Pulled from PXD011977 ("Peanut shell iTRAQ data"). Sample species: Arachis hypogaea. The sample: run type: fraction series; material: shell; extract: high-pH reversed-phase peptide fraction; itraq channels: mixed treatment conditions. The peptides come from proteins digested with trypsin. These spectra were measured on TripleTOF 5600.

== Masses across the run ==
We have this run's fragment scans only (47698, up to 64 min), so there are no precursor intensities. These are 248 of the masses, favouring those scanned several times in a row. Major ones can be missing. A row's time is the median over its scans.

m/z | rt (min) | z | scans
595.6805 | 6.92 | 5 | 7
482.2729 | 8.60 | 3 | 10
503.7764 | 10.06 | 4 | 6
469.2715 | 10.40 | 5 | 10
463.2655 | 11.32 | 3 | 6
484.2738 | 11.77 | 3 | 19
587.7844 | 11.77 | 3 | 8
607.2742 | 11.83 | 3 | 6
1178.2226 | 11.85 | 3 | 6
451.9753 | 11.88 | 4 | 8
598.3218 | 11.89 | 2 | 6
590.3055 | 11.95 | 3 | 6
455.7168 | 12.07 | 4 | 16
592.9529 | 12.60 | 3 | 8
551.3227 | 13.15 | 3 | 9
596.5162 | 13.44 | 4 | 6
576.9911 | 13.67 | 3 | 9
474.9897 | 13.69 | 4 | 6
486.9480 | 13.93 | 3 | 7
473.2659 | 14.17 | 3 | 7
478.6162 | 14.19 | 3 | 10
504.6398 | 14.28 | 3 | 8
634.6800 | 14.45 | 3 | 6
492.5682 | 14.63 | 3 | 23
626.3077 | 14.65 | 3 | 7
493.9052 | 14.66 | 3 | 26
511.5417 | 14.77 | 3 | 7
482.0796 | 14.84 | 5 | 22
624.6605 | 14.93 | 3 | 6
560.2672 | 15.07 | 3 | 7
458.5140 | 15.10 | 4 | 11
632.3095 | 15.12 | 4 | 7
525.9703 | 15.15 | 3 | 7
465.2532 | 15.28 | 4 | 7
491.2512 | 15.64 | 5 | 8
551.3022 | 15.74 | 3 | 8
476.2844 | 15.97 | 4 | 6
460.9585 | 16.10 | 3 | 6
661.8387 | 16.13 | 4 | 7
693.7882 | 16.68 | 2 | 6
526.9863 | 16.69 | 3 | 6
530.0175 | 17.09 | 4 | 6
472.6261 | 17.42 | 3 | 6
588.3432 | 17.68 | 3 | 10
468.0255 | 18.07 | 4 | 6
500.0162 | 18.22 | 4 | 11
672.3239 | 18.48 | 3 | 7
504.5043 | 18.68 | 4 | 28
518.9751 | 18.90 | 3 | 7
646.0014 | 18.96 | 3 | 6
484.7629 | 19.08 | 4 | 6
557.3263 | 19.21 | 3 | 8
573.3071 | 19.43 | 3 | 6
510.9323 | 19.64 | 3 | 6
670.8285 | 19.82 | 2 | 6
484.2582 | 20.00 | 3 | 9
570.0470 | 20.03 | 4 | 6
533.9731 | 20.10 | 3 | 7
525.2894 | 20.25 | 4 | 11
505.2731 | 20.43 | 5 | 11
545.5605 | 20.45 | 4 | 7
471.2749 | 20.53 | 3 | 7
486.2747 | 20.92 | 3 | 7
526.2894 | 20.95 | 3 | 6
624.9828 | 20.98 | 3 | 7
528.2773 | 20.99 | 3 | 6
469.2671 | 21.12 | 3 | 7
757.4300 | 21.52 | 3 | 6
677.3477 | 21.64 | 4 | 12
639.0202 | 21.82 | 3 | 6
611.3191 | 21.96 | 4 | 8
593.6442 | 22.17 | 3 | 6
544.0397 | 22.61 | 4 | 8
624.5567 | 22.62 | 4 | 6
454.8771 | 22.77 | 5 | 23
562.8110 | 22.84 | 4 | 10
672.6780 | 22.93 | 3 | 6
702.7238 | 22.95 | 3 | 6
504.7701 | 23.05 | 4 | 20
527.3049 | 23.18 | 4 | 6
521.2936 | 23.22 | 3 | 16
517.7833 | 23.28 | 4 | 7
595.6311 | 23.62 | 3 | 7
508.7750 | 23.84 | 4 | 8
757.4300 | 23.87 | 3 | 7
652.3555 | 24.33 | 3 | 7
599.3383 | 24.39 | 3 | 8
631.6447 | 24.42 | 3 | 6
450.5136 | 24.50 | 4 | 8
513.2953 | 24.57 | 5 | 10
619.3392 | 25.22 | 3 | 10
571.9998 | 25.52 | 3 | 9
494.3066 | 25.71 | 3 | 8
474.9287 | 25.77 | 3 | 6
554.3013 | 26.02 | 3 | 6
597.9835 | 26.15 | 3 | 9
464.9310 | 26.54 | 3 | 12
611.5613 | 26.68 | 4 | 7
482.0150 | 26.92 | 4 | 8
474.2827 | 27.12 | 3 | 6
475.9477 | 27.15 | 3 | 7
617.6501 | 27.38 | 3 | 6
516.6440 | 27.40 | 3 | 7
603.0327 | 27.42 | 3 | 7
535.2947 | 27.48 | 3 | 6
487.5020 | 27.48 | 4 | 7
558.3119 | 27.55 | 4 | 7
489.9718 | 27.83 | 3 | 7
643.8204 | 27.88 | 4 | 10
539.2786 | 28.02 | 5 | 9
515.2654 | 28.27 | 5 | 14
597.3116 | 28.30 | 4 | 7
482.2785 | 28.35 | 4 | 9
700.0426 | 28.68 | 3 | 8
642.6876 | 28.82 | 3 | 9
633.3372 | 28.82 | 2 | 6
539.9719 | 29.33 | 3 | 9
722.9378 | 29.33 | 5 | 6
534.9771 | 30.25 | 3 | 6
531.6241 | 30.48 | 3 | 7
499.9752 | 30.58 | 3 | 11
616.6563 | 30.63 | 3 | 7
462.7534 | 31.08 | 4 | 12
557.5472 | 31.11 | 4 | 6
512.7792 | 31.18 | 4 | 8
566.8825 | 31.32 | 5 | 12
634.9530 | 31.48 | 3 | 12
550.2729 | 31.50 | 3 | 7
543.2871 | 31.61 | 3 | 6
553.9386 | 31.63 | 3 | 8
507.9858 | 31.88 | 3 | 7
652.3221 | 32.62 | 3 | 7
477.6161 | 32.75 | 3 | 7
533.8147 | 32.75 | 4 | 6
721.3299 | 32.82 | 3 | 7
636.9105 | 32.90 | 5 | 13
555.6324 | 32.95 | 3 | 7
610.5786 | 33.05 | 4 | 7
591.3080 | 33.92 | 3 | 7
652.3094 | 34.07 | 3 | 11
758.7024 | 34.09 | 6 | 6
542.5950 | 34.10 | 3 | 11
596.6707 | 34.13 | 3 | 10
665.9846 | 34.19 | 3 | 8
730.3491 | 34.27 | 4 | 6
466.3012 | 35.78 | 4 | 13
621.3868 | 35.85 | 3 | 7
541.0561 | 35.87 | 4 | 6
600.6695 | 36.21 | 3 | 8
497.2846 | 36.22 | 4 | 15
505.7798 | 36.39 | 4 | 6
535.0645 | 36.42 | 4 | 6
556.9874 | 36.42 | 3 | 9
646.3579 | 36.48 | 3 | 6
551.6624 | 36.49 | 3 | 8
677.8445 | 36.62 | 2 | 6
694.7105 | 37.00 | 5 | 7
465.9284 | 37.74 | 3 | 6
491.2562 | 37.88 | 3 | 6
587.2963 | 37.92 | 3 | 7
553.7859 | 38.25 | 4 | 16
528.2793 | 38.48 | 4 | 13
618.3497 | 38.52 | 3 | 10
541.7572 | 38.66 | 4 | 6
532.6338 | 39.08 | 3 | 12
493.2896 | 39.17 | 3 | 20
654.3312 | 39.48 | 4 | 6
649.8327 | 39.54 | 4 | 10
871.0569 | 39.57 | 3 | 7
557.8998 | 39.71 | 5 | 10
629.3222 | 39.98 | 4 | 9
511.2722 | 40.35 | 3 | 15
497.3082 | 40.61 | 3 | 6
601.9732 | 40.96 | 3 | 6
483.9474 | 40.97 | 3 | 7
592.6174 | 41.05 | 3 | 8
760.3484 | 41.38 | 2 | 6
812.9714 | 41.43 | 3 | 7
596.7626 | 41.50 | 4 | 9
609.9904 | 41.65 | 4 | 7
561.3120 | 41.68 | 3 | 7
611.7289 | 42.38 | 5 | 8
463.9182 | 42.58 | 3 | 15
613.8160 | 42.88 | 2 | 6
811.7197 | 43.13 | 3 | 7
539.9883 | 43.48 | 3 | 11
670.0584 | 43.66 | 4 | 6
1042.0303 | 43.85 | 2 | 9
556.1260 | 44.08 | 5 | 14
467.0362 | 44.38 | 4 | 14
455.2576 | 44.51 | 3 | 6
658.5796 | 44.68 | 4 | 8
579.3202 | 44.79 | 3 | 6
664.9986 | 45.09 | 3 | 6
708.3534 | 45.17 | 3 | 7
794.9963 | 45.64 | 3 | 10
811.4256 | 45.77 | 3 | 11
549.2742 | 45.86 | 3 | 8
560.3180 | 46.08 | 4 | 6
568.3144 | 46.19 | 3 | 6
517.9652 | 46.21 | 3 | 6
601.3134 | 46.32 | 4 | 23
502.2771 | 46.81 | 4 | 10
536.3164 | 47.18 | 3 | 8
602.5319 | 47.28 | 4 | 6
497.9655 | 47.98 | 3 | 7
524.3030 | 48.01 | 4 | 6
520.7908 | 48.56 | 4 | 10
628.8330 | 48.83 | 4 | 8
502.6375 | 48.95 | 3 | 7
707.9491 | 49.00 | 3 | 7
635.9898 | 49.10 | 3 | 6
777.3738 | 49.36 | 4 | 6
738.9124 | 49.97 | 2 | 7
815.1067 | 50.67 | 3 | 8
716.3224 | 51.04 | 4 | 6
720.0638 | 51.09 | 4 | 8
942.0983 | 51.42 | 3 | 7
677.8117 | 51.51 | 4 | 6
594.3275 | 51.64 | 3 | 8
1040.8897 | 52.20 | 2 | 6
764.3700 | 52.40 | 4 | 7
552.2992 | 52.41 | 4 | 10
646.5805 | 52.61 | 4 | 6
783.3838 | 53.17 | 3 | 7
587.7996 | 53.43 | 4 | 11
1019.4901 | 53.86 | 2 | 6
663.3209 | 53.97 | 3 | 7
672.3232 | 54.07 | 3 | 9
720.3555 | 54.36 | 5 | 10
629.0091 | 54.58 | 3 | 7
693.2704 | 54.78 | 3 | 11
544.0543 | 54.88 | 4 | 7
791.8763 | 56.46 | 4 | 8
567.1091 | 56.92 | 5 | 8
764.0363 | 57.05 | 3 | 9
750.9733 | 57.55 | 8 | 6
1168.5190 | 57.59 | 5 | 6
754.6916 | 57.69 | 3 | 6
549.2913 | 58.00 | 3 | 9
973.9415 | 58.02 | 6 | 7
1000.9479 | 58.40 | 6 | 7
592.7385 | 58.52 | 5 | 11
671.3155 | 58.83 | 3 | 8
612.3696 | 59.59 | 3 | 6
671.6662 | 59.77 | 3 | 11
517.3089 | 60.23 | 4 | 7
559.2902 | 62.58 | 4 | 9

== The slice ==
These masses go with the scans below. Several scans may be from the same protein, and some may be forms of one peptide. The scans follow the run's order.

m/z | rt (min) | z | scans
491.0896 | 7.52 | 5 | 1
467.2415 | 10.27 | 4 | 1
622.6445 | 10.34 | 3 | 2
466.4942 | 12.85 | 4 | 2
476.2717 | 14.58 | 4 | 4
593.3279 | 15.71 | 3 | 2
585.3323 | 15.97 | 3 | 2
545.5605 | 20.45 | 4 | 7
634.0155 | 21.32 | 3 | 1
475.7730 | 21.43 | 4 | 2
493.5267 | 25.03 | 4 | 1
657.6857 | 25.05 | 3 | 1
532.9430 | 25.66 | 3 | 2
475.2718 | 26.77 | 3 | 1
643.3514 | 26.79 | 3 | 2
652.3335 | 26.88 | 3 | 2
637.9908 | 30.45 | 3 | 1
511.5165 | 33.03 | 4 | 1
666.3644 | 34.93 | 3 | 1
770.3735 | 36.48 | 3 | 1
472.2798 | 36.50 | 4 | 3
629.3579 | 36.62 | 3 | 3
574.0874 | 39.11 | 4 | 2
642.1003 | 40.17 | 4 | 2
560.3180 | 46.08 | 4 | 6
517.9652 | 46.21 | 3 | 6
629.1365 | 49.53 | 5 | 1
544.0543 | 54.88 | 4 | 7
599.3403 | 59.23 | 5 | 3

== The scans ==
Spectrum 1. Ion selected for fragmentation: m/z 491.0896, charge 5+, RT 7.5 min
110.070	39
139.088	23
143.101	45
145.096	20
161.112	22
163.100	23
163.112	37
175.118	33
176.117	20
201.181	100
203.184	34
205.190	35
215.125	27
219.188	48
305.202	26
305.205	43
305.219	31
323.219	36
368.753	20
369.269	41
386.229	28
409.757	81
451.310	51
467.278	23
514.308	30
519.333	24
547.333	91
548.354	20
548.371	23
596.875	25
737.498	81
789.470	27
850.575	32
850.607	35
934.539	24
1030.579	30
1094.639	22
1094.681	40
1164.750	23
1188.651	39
Explained peaks: -
Best hit: none found

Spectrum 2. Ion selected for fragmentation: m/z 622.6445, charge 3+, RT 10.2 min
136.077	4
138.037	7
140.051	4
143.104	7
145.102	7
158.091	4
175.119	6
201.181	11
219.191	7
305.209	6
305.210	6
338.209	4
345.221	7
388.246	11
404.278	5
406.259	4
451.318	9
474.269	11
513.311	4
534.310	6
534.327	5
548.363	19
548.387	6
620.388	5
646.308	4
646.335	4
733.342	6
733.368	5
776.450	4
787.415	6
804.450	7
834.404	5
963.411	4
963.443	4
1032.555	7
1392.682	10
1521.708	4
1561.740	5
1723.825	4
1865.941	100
Explained peaks: 175.119 -> y1+ +R, 345.221 -> y3+ +LG, 474.269 -> y4+ +E, 646.308 -> y6+ +GD, 733.342 -> y7+ +S, 834.404 -> y8+ +T, 963.443 -> y9+ +E, 404.278 -> b1+ +(itraq8)-V, 338.209 -> b3++ +RD, 804.450 -> b4+ +E, 1032.555 -> b6+ +VE, 1392.682 -> b10+, 1521.708 -> b11+ +E, 158.091 -> y1-NH3+, 787.415 -> b4-NH3+, 776.450 -> a4+, 1865.941 -> prec+, 305.210 -> intact tag
Best hit: (itraq8)-VRDEVETSGDELGR (0.99)
Protein: AAA+ ATPase domain-containing protein (Ahy_A07g036644, A0A445CGP0)

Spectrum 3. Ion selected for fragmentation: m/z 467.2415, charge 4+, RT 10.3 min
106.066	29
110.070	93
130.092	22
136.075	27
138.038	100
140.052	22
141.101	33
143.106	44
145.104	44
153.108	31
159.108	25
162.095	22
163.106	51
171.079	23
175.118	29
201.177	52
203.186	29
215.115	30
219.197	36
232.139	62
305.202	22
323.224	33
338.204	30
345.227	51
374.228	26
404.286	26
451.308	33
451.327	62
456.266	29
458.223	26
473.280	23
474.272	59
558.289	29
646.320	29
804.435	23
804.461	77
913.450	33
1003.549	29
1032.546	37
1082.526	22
Same neutral mass as scan 2, in a different charge state and at about the same time. Recurring here: scan 2's b1+, b3++, b4+, b6+, y1+, y3+, y4+ and y6+.
Explained peaks: 175.118 -> y1+ +R, 232.139 -> y2+ +G, 345.227 -> y3+ +L, 474.272 -> y4+ +E, 646.320 -> y6+ +GD, 404.286 -> b1+ +(itraq8)-V, 338.204 -> b3++ +RD, 804.461 -> b4+ +E, 1032.546 -> b6+ +VE, 215.115 -> y2-NH3+, 456.266 -> y4-H2O+, 558.289 -> b7-H2O++
Best hit: (itraq8)-VRDEVETSGDELGR (0.99)
Protein: AAA+ ATPase domain-containing protein (Ahy_A07g036644, A0A445CGP0)

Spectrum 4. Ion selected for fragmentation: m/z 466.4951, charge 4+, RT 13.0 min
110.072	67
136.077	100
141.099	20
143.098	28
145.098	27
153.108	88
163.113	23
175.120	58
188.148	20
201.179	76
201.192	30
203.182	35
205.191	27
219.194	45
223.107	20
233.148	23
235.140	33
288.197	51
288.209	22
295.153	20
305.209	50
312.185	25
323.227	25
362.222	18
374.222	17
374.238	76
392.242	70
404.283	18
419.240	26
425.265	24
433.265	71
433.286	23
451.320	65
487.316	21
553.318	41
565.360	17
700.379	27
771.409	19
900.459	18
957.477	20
Explained peaks: 175.120 -> y1+ +R, 312.185 -> y2+ +H, 425.265 -> y3+ +L, 553.318 -> y4+ +Q, 700.379 -> y5+ +F, 771.409 -> y6+ +A, 900.459 -> y7+ +E, 957.477 -> y8+ +G, 392.242 -> b1+ +(itraq8)-S, 295.153 -> y2-NH3+, 487.316 -> b2-H2O+, 110.072 -> imm(H), 305.209 -> intact tag
Best hit: (itraq8)-SLSGEQGEAFQLHR (0.99)
Protein: B30.2/SPRY domain-containing protein (Ahy_A03g015836, A0A445E1L0)

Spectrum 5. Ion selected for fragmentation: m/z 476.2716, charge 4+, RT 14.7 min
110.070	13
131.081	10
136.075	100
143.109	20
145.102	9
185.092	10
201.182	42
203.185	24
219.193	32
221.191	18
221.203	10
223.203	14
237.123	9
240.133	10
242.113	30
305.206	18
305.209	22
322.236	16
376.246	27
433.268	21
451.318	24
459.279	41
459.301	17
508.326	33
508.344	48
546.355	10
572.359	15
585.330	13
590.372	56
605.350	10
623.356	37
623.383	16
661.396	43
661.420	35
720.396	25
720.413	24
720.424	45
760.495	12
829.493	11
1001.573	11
Explained peaks: -
Best hit: no confident match

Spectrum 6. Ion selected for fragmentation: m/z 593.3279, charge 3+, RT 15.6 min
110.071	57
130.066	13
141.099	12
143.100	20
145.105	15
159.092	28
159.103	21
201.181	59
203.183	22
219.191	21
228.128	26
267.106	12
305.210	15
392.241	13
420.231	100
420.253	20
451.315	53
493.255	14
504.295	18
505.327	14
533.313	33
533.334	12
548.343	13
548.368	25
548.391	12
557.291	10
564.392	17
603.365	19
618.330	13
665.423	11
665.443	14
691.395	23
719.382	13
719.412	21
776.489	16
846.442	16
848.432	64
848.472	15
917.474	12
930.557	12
Explained peaks: 451.315 -> y1+ +K(itraq8), 564.392 -> y2+ +L, 665.443 -> y3+ +T, 930.557 -> y5+ +HQ, 420.231 -> b1+ +(itraq8)-D, 533.334 -> b2+ +L, 719.412 -> b3+ +W, 848.432 -> b4+ +E, 493.255 -> b5++ +H, 557.291 -> b6++ +Q, 776.489 -> y4-NH3+, 392.241 -> a1+, 505.327 -> a2+, 691.395 -> a3+, 267.106 -> internal EH, 110.071 -> imm(H), 159.092 -> imm(W), 305.210 -> intact tag
Best hit: (itraq8)-DLWEHQTLK(itraq8) (0.99)
Protein: Alpha-galactosidase (Ahy_A04g018690, A0A445DEB0)

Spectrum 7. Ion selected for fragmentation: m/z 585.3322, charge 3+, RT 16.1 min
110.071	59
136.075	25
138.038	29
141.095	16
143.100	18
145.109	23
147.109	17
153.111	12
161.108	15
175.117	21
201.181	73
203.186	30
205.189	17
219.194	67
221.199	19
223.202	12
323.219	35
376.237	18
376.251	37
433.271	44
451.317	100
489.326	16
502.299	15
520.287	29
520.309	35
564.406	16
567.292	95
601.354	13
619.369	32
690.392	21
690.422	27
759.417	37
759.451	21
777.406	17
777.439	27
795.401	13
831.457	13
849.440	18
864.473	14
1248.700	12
Explained peaks: 451.317 -> y1+ +K(itraq8), 564.406 -> y2+ +I, 433.271 -> b1+ +(itraq8)-Q, 520.309 -> b2+ +S, 619.369 -> b3+ +V, 690.422 -> b4+ +A, 777.439 -> b5+ +S, 502.299 -> b2-H2O+, 601.354 -> b3-H2O+, 759.417 -> b5-H2O+
Best hit: (itraq8)-QSVASIGENIK(itraq8) (0.99)
Protein: Elongation factor Ts, mitochondrial (EFTS, A0A444YZQ9)

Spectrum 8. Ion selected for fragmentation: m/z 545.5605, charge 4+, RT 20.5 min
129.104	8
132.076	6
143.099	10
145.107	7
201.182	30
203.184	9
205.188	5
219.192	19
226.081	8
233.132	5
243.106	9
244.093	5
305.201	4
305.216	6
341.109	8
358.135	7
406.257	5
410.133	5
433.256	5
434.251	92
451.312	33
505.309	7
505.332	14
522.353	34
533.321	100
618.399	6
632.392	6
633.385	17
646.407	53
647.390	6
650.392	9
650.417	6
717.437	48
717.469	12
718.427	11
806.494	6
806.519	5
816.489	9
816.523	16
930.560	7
Explained peaks: 451.312 -> y1+ +K(itraq8), 522.353 -> y2+ +A, 650.417 -> y3+ +Q, 806.494 -> y5+ +GV, 434.251 -> b1+ +(itraq8)-E, 533.321 -> b2+ +V, 646.407 -> b3+ +I, 717.437 -> b4+ +A, 816.523 -> b5+ +V, 930.560 -> b6+ +N, 632.392 -> y3-H2O+, 633.385 -> y3-NH3+, 406.257 -> a1+, 505.332 -> a2+, 618.399 -> a3+, 243.106 -> internal NQ, 244.093 -> internal QD, 358.135 -> internal NQD, 305.216 -> intact tag
Best hit: (itraq8)-EVIAVNQDSLGVQAK(itraq8) (0.99)
Protein: Alpha-galactosidase (Ahy_A04g018690, A0A445DEB0)

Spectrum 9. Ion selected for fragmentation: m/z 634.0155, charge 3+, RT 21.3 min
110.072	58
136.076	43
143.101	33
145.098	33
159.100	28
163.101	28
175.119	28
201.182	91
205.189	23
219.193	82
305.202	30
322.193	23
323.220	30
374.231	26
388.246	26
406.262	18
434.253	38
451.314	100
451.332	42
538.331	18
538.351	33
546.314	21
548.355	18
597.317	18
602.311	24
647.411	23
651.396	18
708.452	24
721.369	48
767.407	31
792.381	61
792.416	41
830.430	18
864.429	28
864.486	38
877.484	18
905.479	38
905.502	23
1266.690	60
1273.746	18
Explained peaks: 451.314 -> y1+ +K(itraq8), 538.351 -> y2+ +S, 708.452 -> y4+ +GL, 434.253 -> b1+ +(itraq8)-E, 721.369 -> b4+ +TAD, 792.416 -> b5+ +A, 905.479 -> b6+ +L, 546.314 -> y8-NH3++, 406.262 -> a1+, 877.484 -> a6+
Best hit: (itraq8)-ETADALVSTGLSK(itraq8) (0.99)
Protein: Alpha-galactosidase (Ahy_A04g018690, A0A445DEB0)

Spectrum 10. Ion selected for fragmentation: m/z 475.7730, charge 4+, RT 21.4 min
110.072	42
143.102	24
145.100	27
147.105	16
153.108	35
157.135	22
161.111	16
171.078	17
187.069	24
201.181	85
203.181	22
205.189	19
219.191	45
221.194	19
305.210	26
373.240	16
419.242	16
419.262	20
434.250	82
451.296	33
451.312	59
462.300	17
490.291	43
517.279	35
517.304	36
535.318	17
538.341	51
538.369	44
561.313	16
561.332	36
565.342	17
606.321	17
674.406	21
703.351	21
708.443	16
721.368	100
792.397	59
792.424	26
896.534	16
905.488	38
The same neutral mass as scan 9, in a different charge state and at about the same time. Recurring here: scan 9's b1+, b4+, b5+, b6+, y1+, y2+ and y4+.
Explained peaks: 451.312 -> y1+ +K(itraq8), 538.341 -> y2+ +S, 708.443 -> y4+ +GL, 896.534 -> y6+ +ST, 434.250 -> b1+ +(itraq8)-E, 535.318 -> b2+ +T, 606.321 -> b3+ +A, 721.368 -> b4+ +D, 792.397 -> b5+ +A, 905.488 -> b6+ +L, 674.406 -> y11-H2O++, 517.304 -> b2-H2O+, 703.351 -> b4-H2O+, 187.069 -> internal AD, 305.210 -> intact tag
Best hit: (itraq8)-ETADALVSTGLSK(itraq8) (0.99)
Protein: Alpha-galactosidase (Ahy_A04g018690, A0A445DEB0)

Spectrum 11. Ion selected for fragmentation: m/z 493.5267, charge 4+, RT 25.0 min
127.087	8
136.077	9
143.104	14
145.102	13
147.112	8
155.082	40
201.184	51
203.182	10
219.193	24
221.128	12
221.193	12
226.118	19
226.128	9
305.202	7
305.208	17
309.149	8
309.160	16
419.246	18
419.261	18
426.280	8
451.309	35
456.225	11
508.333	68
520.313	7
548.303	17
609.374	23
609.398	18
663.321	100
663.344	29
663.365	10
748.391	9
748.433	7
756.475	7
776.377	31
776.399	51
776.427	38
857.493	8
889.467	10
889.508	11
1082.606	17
Explained peaks: 451.309 -> y1+ +K(itraq8), 508.333 -> y2+ +G, 609.398 -> y3+ +T, 305.202 -> y3++, 756.475 -> y4+ +F, 857.493 -> y5+ +T, 1082.606 -> y8+ +PGA, 419.261 -> b1+ +(itraq8)-N, 548.303 -> b2+ +E, 663.321 -> b3+ +D, 776.399 -> b4+ +L, 889.508 -> b5+ +I, 520.313 -> a2+, 127.087 -> internal PG-CO, 155.082 -> internal PG, 226.118 -> internal PGA, 305.208 -> intact tag
Best hit: (itraq8)-NEDLIPGATFTGK(itraq8) (0.99)
Protein: Elongation factor Ts, mitochondrial (EFTS, A0A444YZQ9)

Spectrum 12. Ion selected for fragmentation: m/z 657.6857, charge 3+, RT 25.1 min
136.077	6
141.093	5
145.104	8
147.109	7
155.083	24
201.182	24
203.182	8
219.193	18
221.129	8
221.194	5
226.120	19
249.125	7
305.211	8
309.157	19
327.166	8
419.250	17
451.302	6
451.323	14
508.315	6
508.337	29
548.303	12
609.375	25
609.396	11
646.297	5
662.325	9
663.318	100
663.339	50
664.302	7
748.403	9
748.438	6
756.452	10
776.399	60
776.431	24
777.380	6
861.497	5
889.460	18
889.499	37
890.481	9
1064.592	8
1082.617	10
Same neutral mass as scan 11, at another charge and at about the same time. Recurring here: scan 11's b2+, b3+, b4+, b5+, y2+, y3+ and y8+.
Explained peaks: 451.323 -> y1+ +K(itraq8), 508.337 -> y2+ +G, 609.396 -> y3+ +T, 756.452 -> y4+ +F, 1082.617 -> y8+, 419.250 -> b1+ +(itraq8)-N, 548.303 -> b2+ +E, 663.318 -> b3+ +D, 776.399 -> b4+ +L, 889.499 -> b5+ +I, 1064.592 -> y8-H2O+, 646.297 -> b3-NH3+, 748.403 -> a4+, 861.497 -> a5+, 155.083 -> internal PG, 221.129 -> internal TF-CO, 226.120 -> internal PGA, 249.125 -> internal TF, 327.166 -> internal PGAT, 305.211 -> intact tag
Best hit: (itraq8)-NEDLIPGATFTGK(itraq8) (0.99)
Protein: Elongation factor Ts, mitochondrial (EFTS, A0A444YZQ9)

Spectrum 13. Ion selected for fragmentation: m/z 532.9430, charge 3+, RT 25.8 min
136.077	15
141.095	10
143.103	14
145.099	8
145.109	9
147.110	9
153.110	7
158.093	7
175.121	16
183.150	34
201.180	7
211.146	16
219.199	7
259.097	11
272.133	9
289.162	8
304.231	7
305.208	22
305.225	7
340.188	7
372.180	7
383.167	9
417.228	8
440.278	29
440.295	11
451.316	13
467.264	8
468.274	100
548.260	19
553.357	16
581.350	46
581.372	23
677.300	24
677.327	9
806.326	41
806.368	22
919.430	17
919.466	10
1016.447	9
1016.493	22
Explained peaks: 175.121 -> y1+ +R, 289.162 -> y2+ +N, 417.228 -> y3+ +Q, 548.260 -> y4+ +M, 677.300 -> y5+ +E, 806.326 -> y6+ +E, 919.430 -> y7+ +L, 1016.493 -> y8+ +P, 468.274 -> b1+ +(itraq8)-Y, 581.350 -> b2+ +I, 158.093 -> y1-NH3+, 272.133 -> y2-NH3+, 440.278 -> a1+, 553.357 -> a2+, 183.150 -> internal IP-CO, 211.146 -> internal IP, 259.097 -> internal EE, 340.188 -> internal PLE, 372.180 -> internal LEE, 136.077 -> imm(Y), 305.208 -> intact tag
Best hit: (itraq8)-YIPLEEMQNR (0.99)
Protein: methionine--tRNA ligase (Ahy_A03g016141, A0A445E2D4)

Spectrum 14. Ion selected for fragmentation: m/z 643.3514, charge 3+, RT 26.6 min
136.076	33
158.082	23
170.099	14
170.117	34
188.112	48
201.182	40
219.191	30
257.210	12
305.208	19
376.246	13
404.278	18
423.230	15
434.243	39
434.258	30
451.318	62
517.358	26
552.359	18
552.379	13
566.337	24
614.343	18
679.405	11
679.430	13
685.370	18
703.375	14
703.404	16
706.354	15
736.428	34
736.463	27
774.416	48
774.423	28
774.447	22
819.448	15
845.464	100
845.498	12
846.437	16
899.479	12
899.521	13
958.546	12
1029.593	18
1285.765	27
Explained peaks: 451.318 -> y1+ +K(itraq8), 566.337 -> y2+ +D, 679.430 -> y3+ +L, 736.463 -> y4+ +G, 899.521 -> y5+ +Y, 434.258 -> b1+ +(itraq8)-E, 703.404 -> b4+ +PTA, 774.423 -> b5+ +A, 845.464 -> b6+ +A, 958.546 -> b7+ +I, 1029.593 -> b8+ +A, 614.343 -> b3-H2O+, 685.370 -> b4-H2O+, 136.076 -> imm(Y), 305.208 -> intact tag
Best hit: (itraq8)-EPTAAAIAYGLDK(itraq8) (0.99)
Protein: Luminal-binding protein (Ahy_B03g064609, A0A444ZZY1)

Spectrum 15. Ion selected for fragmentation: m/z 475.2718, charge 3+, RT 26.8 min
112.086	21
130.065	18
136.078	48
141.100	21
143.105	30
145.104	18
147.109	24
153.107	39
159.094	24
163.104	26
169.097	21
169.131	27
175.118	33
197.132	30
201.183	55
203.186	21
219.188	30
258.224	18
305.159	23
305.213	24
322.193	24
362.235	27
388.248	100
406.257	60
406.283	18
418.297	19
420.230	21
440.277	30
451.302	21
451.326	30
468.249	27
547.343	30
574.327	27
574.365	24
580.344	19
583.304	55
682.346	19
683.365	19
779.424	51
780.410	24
Explained peaks: 175.118 -> y1+ +R, 322.193 -> y2+ +F, 583.304 -> y4+ +NF, 682.346 -> y5+ +V, 779.424 -> y6+ +P, 406.257 -> b1+ +(itraq8)-T, 574.365 -> b3+ +PA, 305.159 -> y2-NH3+, 112.086 -> imm(R-NH3), 305.213 -> intact tag
Best hit: (itraq8)-TPAAPVNFFR (0.99)
Protein: C2 domain-containing protein (Ahy_A02g010083, A0A445EJ13)

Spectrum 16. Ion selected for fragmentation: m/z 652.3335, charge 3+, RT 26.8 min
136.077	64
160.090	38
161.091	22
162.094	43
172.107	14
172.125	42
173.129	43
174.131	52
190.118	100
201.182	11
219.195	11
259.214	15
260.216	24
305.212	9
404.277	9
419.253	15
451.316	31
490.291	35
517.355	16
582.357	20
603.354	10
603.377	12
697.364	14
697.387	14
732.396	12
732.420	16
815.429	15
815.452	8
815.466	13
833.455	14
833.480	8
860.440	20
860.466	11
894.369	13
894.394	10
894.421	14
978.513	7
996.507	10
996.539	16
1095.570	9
Explained peaks: 451.316 -> y1+ +K(itraq8), 582.357 -> y2+ +M, 697.387 -> y3+ +N(deam), 860.440 -> y4+ +Y, 419.253 -> b1+ +(itraq8)-N, 490.291 -> b2+ +A, 603.377 -> b3+ +L, 732.420 -> b4+ +E, 833.455 -> b5+ +T, 996.539 -> b6+ +Y, 815.452 -> b5-H2O+, 978.513 -> b6-H2O+, 136.077 -> imm(Y), 305.212 -> intact tag
Best hit: (itraq8)-NALETYVYN(deam)MK(itraq8) (0.99)
Protein: Luminal-binding protein (Ahy_B03g064609, A0A444ZZY1)

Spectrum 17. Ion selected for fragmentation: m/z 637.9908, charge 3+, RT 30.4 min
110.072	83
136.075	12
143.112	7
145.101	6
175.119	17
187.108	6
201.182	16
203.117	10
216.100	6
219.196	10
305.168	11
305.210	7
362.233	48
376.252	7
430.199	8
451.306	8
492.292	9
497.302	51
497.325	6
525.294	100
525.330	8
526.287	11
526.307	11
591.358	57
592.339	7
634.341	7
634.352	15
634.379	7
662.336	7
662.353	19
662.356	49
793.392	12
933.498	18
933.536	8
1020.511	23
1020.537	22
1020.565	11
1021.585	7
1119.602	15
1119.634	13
Explained peaks: 175.119 -> y1+ +R, 492.292 -> y4+ +GLF, 591.358 -> y5+ +V, 933.498 -> y9+, 1020.537 -> y10+ +S, 1119.602 -> y11+ +V, 362.233 -> b1+ +(itraq8)-G, 525.294 -> b2+ +Y, 662.356 -> b3+ +H, 793.392 -> b4+ +M, 497.302 -> a2+, 634.352 -> a3+, 187.108 -> internal VS, 216.100 -> internal SGA, 110.072 -> imm(H), 136.075 -> imm(Y), 305.210 -> intact tag, 526.307 -> b2+ 13C
Best hit: (itraq8)-GYHMVSGAVDVGLFR (0.99)
Protein: HpcH/HpaI aldolase/citrate lyase domain-containing protein (Ahy_B10g106173, A0A444XA21)

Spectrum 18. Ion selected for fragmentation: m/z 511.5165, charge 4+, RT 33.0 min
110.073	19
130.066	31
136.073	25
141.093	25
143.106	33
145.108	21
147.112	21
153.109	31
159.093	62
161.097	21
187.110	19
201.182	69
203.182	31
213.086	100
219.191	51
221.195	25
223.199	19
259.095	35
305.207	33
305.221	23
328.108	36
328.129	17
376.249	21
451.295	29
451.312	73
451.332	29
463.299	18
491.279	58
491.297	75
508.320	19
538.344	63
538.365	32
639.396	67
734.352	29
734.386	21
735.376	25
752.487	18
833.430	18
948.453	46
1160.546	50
Explained peaks: 451.312 -> y1+ +K(itraq8), 538.344 -> y2+ +S, 639.396 -> y3+ +T, 752.487 -> y4+ +L, 491.297 -> b1+ +(itraq8)-W, 734.386 -> b3+ +QD, 833.430 -> b4+ +V, 948.453 -> b5+ +D, 1160.546 -> b7+ +PD, 491.279 -> y6-NH3++, 463.299 -> a1+, 328.108 -> internal DPD, 159.093 -> imm(W), 305.207 -> intact tag
Best hit: (itraq8)-WQDVDPDMLTSK(itraq8) (0.99)
Protein: UDP-glucose:glycoprotein glucosyltransferase (Ahy_A10g050686, A0A445BA60)

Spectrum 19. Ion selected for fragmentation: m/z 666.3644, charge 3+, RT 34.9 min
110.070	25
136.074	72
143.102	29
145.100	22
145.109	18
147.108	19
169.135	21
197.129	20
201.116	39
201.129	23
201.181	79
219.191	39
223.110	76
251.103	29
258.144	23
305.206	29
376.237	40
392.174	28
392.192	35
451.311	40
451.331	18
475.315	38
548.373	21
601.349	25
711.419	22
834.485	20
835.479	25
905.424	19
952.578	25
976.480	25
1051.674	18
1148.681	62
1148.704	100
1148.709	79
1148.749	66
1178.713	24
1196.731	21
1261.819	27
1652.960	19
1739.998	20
Explained peaks: 451.311 -> y1+ +K(itraq8), 548.373 -> y2+ +P, 952.578 -> y5+ +TFR, 1051.674 -> y6+ +V, 1148.709 -> y7+ +P, 1261.819 -> y8+ +I, 1652.960 -> y11+ +YID, 1739.998 -> y12+ +S, 258.144 -> b3+ +SGI, 601.349 -> internal PVTFR, 136.074 -> imm(Y)
Best hit: SGISYIDIPVTFRPK(itraq8) (0.99)
Protein: Water stress and hypersensitive response domain-containing protein (Ahy_B03g068344, A0A445A9D6)

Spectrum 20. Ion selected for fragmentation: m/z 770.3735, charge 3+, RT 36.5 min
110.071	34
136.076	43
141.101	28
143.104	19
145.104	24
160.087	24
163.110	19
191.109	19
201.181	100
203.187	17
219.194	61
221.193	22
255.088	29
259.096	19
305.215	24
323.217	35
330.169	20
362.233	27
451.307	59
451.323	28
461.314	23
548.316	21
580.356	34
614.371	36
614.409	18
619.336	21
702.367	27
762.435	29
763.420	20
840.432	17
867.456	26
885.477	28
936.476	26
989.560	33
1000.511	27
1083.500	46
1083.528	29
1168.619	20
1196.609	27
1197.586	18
Explained peaks: 451.323 -> y1+ +K(itraq8), 580.356 -> y2+ +E, 840.432 -> y4+ +EM, 362.233 -> b1+ +(itraq8)-G, 461.314 -> b2+ +V, 548.316 -> b3+ +S, 762.435 -> b5+ +VD, 989.560 -> b7+ +IN, 305.215 -> intact tag
Best hit: (itraq8)-GVSVDINSFDMEMEK(itraq8) (0.99)
Protein: Probable alanine--tRNA ligase, chloroplastic (Ahy_A06g030688, A0A445CX28)

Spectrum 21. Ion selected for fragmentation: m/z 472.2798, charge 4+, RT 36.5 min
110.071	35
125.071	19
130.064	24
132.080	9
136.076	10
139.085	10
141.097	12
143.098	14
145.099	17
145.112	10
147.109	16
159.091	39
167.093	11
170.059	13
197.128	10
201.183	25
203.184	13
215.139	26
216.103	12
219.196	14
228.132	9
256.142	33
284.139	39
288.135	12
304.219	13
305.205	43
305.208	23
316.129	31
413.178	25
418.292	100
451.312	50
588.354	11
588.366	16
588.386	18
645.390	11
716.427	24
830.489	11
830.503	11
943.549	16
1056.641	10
Explained peaks: 451.312 -> y1+ +K(itraq8), 588.386 -> y2+ +H, 645.390 -> y3+ +G, 716.427 -> y4+ +A, 418.292 -> b1+ +(itraq8)-I, 830.489 -> b4+ +PWE, 943.549 -> b5+ +I, 1056.641 -> b6+ +L, 413.178 -> internal PWE, 110.071 -> imm(H), 159.091 -> imm(W), 305.208 -> intact tag
Best hit: (itraq8)-IPWEILNAGHK(itraq8) (0.99)
Protein: methionine--tRNA ligase (Ahy_A03g016141, A0A445E2D4)

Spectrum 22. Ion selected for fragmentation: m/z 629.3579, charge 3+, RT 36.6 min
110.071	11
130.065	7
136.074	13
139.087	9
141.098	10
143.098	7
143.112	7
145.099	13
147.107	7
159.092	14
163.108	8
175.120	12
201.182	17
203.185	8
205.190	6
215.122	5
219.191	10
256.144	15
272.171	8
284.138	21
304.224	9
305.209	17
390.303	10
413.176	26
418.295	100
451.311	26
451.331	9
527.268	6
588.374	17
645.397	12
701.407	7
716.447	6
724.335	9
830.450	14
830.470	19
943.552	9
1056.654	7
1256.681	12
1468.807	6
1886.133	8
The same neutral mass as scan 21, in a different charge state and at about the same time. Shared peaks include that scan's b1+, b4+, b5+, b6+, y1+, y2+ and y3+.
Explained peaks: 451.311 -> y1+ +K(itraq8), 588.374 -> y2+ +H, 645.397 -> y3+ +G, 716.447 -> y4+ +A, 1468.807 -> y10+, 418.295 -> b1+ +(itraq8)-I, 701.407 -> b3+ +PW, 830.470 -> b4+ +E, 943.552 -> b5+ +I, 1056.654 -> b6+ +L, 390.303 -> a1+, 256.144 -> internal PW-CO, 284.138 -> internal PW, 413.176 -> internal PWE, 110.071 -> imm(H), 159.092 -> imm(W), 305.209 -> intact tag
Best hit: (itraq8)-IPWEILNAGHK(itraq8) (0.99)
Protein: methionine--tRNA ligase (Ahy_A03g016141, A0A445E2D4)

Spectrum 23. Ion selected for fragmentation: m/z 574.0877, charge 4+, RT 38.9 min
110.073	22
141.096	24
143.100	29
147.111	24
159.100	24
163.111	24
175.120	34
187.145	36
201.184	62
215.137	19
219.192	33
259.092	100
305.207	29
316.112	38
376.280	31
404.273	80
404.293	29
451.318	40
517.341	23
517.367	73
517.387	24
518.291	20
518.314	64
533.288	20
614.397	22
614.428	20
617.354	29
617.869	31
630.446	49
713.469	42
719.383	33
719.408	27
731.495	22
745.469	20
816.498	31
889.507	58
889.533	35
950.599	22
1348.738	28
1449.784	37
Explained peaks: 175.120 -> y1+ +R, 518.314 -> y4+ +PFV, 950.599 -> y5+ +K(itraq8), 617.354 -> y8++ +GPE, 1348.738 -> y9+ +D, 1449.784 -> y10+ +T, 404.273 -> b1+ +(itraq8)-V, 517.367 -> b2+ +L, 630.446 -> b3+ +L, 731.495 -> b4+ +T, 713.469 -> b4-H2O+, 376.280 -> a1+, 305.207 -> intact tag
Best hit: (itraq8)-VLLTLTDGPEK(itraq8)PFVR (0.99)
Protein: glutamate--tRNA ligase (Ahy_A09g045063, A0A445BLF5)

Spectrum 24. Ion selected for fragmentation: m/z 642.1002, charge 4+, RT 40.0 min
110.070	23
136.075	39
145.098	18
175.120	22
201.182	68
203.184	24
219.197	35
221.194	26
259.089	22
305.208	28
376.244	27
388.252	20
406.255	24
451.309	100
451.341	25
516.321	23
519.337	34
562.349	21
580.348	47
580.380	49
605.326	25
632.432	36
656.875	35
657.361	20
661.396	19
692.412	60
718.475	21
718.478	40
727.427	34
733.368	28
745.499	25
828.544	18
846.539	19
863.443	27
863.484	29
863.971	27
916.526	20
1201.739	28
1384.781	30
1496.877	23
Explained peaks: 451.309 -> y1+ +K(itraq8), 580.348 -> y2+ +E, 727.427 -> y3+ +F, 406.255 -> b1+ +(itraq8)-T, 519.337 -> b2+ +L, 632.432 -> b3+ +I, 745.499 -> b4+ +I, 846.539 -> b5+ +T, 656.875 -> b9++, 692.412 -> b10++ +A, 1496.877 -> b11+ +L, 863.484 -> b13++ +ND, 562.349 -> y2-H2O+, 828.544 -> b5-H2O+, 110.070 -> imm(H), 305.208 -> intact tag, 863.971 -> b13++ 13C
Best hit: (itraq8)-TLIITHSNQALNDLFEK(itraq8) (0.99)
Protein: Intron-binding protein aquarius (Ahy_B02g059565, A0A445AGU3)

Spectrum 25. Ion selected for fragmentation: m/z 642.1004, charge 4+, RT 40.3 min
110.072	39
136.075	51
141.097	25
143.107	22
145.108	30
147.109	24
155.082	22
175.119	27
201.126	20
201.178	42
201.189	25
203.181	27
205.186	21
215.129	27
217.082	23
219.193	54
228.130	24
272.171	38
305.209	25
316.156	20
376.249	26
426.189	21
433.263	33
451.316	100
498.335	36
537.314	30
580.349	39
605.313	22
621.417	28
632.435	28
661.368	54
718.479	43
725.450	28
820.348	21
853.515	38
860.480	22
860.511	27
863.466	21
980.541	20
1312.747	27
Same precursor as scan 24 and at about the same time. The peaks in common include scan 24's b3+, b13++, y1+ and y2+.
Explained peaks: 451.316 -> y1+ +K(itraq8), 580.349 -> y2+ +E, 860.480 -> y12++, 632.435 -> b3+ +(itraq8)-TLI, 1312.747 -> b9+, 863.466 -> b13++, 110.072 -> imm(H), 305.209 -> intact tag
Best hit: (itraq8)-TLIITHSNQALNDLFEK(itraq8) (0.90)
Protein: Intron-binding protein aquarius (Ahy_B02g059565, A0A445AGU3)

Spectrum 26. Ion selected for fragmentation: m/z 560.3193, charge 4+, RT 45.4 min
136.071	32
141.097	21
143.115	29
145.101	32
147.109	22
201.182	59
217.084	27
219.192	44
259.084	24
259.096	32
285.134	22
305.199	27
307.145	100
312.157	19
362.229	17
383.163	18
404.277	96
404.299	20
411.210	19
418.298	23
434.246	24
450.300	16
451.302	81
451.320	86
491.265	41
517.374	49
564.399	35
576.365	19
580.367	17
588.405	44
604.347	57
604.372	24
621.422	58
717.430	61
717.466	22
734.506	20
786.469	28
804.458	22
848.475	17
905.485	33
Explained peaks: 451.320 -> y1+ +K(itraq8), 564.399 -> y2+ +L, 621.422 -> y3+ +G, 734.506 -> y4+ +I, 404.277 -> b1+ +(itraq8)-V, 517.374 -> b2+ +I, 588.405 -> b3+ +A, 717.430 -> b4+ +E, 804.458 -> b5+ +S, 717.466 -> y4-NH3+, 786.469 -> b5-H2O+
Best hit: (itraq8)-VIAESLSEEEIIGLK(itraq8) (0.99)
Protein: non-specific serine/threonine protein kinase (Ahy_A05g024677, A0A445D743)

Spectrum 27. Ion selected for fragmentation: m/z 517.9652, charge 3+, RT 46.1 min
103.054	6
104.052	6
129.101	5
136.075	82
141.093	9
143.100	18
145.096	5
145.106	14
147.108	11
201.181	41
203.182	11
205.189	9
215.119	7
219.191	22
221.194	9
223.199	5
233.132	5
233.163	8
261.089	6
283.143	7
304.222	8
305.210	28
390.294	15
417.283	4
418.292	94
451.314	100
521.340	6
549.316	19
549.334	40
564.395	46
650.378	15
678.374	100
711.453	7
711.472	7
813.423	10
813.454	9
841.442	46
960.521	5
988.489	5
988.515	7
Explained peaks: 451.314 -> y1+ +K(itraq8), 564.395 -> y2+ +I, 711.472 -> y3+ +F, 418.292 -> b1+ +(itraq8)-I, 549.334 -> b2+ +M, 678.374 -> b3+ +E, 841.442 -> b4+ +Y, 988.515 -> b5+ +F, 390.294 -> a1+, 521.340 -> a2+, 650.378 -> a3+, 960.521 -> a5+, 261.089 -> internal ME, 104.052 -> imm(M), 136.075 -> imm(Y), 305.210 -> intact tag
Best hit: (itraq8)-IMEYFIK(itraq8) (0.99)
Protein: Luminal-binding protein (Ahy_B03g064609, A0A444ZZY1)

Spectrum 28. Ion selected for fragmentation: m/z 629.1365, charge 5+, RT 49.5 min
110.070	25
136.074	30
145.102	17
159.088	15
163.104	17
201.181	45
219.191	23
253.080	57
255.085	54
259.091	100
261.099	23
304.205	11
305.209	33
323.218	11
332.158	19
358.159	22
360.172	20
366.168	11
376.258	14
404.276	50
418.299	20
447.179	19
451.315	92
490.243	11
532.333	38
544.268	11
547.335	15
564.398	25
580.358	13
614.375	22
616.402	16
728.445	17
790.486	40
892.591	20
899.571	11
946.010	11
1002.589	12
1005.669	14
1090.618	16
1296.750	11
Explained peaks: 451.315 -> y1+ +K(itraq8), 580.358 -> y2+ +E, 790.486 -> y4+ +PL, 1090.618 -> y6+ +HY, 946.010 -> y14++, 404.276 -> b1+ +(itraq8)-V, 532.333 -> b2+ +Q, 728.445 -> b4-H2O+, 332.158 -> internal PYA, 447.179 -> internal PYAD, 110.070 -> imm(H), 136.074 -> imm(Y), 305.209 -> intact tag
Best hit: (itraq8)-VQLTATSFVPYADAAVLHYPLEK(itraq8) (0.90)
Protein: C2 domain-containing protein (Ahy_A02g010083, A0A445EJ13)

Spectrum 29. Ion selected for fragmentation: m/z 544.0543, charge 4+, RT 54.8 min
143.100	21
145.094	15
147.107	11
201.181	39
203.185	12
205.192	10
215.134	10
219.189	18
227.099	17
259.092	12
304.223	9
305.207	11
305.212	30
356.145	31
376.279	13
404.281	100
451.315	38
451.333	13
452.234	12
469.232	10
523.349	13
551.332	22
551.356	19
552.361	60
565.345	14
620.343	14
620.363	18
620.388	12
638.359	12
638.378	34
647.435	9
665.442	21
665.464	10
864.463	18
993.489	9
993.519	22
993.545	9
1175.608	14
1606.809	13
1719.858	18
Explained peaks: 451.315 -> y1+ +K(itraq8), 552.361 -> y2+ +T, 665.442 -> y3+ +L, 404.281 -> b1+ +(itraq8)-V, 551.356 -> b2+ +F, 638.378 -> b3+ +S, 864.463 -> b5+ +PE, 993.519 -> b6+ +E, 647.435 -> y3-H2O+, 620.363 -> b3-H2O+, 1175.608 -> b8-H2O+, 376.279 -> a1+, 523.349 -> a2+, 215.134 -> internal LT, 227.099 -> internal PE, 259.092 -> internal EE, 356.145 -> internal PEE, 469.232 -> internal PEEI, 305.212 -> intact tag
Best hit: (itraq8)-VFSPEEISAMILTK(itraq8) (0.99)
Protein: a variant or close relative of Luminal-binding protein (Ahy_B03g064609, A0A444ZZY1)

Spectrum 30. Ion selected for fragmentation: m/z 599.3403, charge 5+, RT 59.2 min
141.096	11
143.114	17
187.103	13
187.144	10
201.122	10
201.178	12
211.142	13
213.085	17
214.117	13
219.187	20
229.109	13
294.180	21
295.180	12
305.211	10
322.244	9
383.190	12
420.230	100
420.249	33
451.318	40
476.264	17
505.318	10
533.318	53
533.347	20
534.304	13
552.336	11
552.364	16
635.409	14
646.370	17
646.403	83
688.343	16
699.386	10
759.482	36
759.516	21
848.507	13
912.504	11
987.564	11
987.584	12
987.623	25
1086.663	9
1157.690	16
Explained peaks: 451.318 -> y1+ +K(itraq8), 552.364 -> y2+ +T, 699.386 -> y3+ +M(ox), 912.504 -> y6+ +GGV, 420.249 -> b1+ +(itraq8)-D, 533.318 -> b2+ +I, 646.403 -> b3+ +L, 759.482 -> b4+ +L, 987.584 -> b6+ +LD, 1086.663 -> b7+ +V, 1157.690 -> b8+ +A, 848.507 -> y6-CH4SO+, 505.318 -> a2+, 201.122 -> internal TV, 211.142 -> internal PL, 214.117 -> internal VGG, 383.190 -> internal DVAP, 305.211 -> intact tag
Best hit: (itraq8)-DILLLDVAPLTLGIETVGGVM(ox)TK(itraq8) (0.99)
Protein: Luminal-binding protein (Ahy_B03g064609, A0A444ZZY1)

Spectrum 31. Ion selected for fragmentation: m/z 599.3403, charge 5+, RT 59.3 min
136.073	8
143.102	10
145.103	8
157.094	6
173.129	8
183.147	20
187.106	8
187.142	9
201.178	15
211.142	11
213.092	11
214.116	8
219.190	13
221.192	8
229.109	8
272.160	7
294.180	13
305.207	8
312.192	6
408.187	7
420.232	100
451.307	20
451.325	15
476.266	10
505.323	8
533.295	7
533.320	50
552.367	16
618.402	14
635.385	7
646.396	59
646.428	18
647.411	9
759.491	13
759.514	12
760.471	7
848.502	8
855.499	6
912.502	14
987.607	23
The same precursor as scan 30 and at about the same time. The peaks in common include scan 30's b2+, b3+, b4+, b6+, y1+, y2+ and y6+.
Explained peaks: 451.325 -> y1+ +K(itraq8), 552.367 -> y2+ +T, 855.499 -> y5+ +GVM(ox), 912.502 -> y6+ +G, 420.232 -> b1+ +(itraq8)-D, 533.320 -> b2+ +I, 646.396 -> b3+ +L, 759.491 -> b4+ +L, 987.607 -> b6+ +LD, 848.502 -> y6-CH4SO+, 505.323 -> a2+, 618.402 -> a3+, 157.094 -> internal VG, 183.147 -> internal PL-CO, 211.142 -> internal PL, 214.116 -> internal VGG, 272.160 -> internal TLG, 294.180 -> internal PLT-H2O, 312.192 -> internal PLT, 305.207 -> intact tag
Best hit: (itraq8)-DILLLDVAPLTLGIETVGGVM(ox)TK(itraq8) (0.90)
Protein: Luminal-binding protein (Ahy_B03g064609, A0A444ZZY1)

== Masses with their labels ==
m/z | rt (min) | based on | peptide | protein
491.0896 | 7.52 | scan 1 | unlabelled | -
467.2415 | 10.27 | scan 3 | (itraq8)-VRDEVETSGDELGR | AAA+ ATPase domain-containing protein (A0A445CGP0)
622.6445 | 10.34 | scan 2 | (itraq8)-VRDEVETSGDELGR | AAA+ ATPase domain-containing protein (A0A445CGP0)
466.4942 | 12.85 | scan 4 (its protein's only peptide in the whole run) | (itraq8)-SLSGEQGEAFQLHR | B30.2/SPRY domain-containing protein (A0A445E1L0) (rests on one peptide)
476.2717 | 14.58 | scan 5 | unlabelled | -
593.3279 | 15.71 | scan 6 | (itraq8)-DLWEHQTLK(itraq8) | Alpha-galactosidase (A0A445DEB0)
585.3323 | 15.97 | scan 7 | (itraq8)-QSVASIGENIK(itraq8) | EFTS
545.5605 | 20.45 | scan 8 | (itraq8)-EVIAVNQDSLGVQAK(itraq8) | Alpha-galactosidase (A0A445DEB0)
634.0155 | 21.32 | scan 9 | (itraq8)-ETADALVSTGLSK(itraq8) | Alpha-galactosidase (A0A445DEB0)
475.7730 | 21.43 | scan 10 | (itraq8)-ETADALVSTGLSK(itraq8) | Alpha-galactosidase (A0A445DEB0)
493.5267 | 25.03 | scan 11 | (itraq8)-NEDLIPGATFTGK(itraq8) | EFTS
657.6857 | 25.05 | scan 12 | (itraq8)-NEDLIPGATFTGK(itraq8) | EFTS
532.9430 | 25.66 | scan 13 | (itraq8)-YIPLEEMQNR | methionine--tRNA ligase (A0A445E2D4)
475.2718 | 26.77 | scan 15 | (itraq8)-TPAAPVNFFR | C2 domain-containing protein (A0A445EJ13)
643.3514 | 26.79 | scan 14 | (itraq8)-EPTAAAIAYGLDK(itraq8) | Luminal-binding protein (A0A444ZZY1)
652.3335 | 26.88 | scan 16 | (itraq8)-NALETYVYN(deam)MK(itraq8) | Luminal-binding protein (A0A444ZZY1)
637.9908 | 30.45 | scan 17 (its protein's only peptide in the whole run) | (itraq8)-GYHMVSGAVDVGLFR | HpcH/HpaI aldolase/citrate lyase domain-containing protein (A0A444XA21) (rests on one peptide)
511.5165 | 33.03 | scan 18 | (itraq8)-WQDVDPDMLTSK(itraq8) | UDP-glucose:glycoprotein glucosyltransferase (A0A445BA60)
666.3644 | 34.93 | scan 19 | SGISYIDIPVTFRPK(itraq8) | Water stress and hypersensitive response domain-containing protein (A0A445A9D6)
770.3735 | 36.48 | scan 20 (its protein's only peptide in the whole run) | (itraq8)-GVSVDINSFDMEMEK(itraq8) | Probable alanine--tRNA ligase, chloroplastic (A0A445CX28) (rests on one peptide)
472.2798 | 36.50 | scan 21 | (itraq8)-IPWEILNAGHK(itraq8) | methionine--tRNA ligase (A0A445E2D4)
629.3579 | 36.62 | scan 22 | (itraq8)-IPWEILNAGHK(itraq8) | methionine--tRNA ligase (A0A445E2D4)
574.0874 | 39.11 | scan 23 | (itraq8)-VLLTLTDGPEK(itraq8)PFVR | glutamate--tRNA ligase (A0A445BLF5)
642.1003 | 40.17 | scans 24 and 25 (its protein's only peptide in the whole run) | (itraq8)-TLIITHSNQALNDLFEK(itraq8) | Intron-binding protein aquarius (A0A445AGU3) (rests on one peptide)
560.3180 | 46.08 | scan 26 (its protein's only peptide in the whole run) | (itraq8)-VIAESLSEEEIIGLK(itraq8) | non-specific serine/threonine protein kinase (A0A445D743) (rests on one peptide)
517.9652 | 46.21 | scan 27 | (itraq8)-IMEYFIK(itraq8) | Luminal-binding protein (A0A444ZZY1)
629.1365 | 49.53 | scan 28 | (itraq8)-VQLTATSFVPYADAAVLHYPLEK(itraq8) | C2 domain-containing protein (A0A445EJ13)
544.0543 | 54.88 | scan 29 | (itraq8)-VFSPEEISAMILTK(itraq8) | a variant or close relative of Luminal-binding protein (A0A444ZZY1)
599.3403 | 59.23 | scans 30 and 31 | (itraq8)-DILLLDVAPLTLGIETVGGVM(ox)TK(itraq8) | Luminal-binding protein (A0A444ZZY1)

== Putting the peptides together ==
- Scans 6, 8, 9 and 10: 3 peptides of Alpha-galactosidase (Ahy_A04g018690, A0A445DEB0). These scans cover residues 73-85, 308-322 and 375-383 of its 408 residues.
- Scans 7, 11 and 12: 2 peptides of Elongation factor Ts, mitochondrial (EFTS, A0A444YZQ9). These scans cover residues 139-151 and 1168-1178 of its 1201 residues.
- Scans 13, 21 and 22: 2 peptides of methionine--tRNA ligase (Ahy_A03g016141, A0A445E2D4). These scans cover residues 613-623 and 792-801 of its 2009 residues.
- Scans 14, 16, 27, 29, 30 and 31: 5 peptides of Luminal-binding protein (Ahy_B03g064609, A0A444ZZY1) or of its close relatives.
- Scans 15 and 28: 2 peptides of C2 domain-containing protein (Ahy_A02g010083, A0A445EJ13). These scans cover residues 90-112 and 986-995 of its 1005 residues.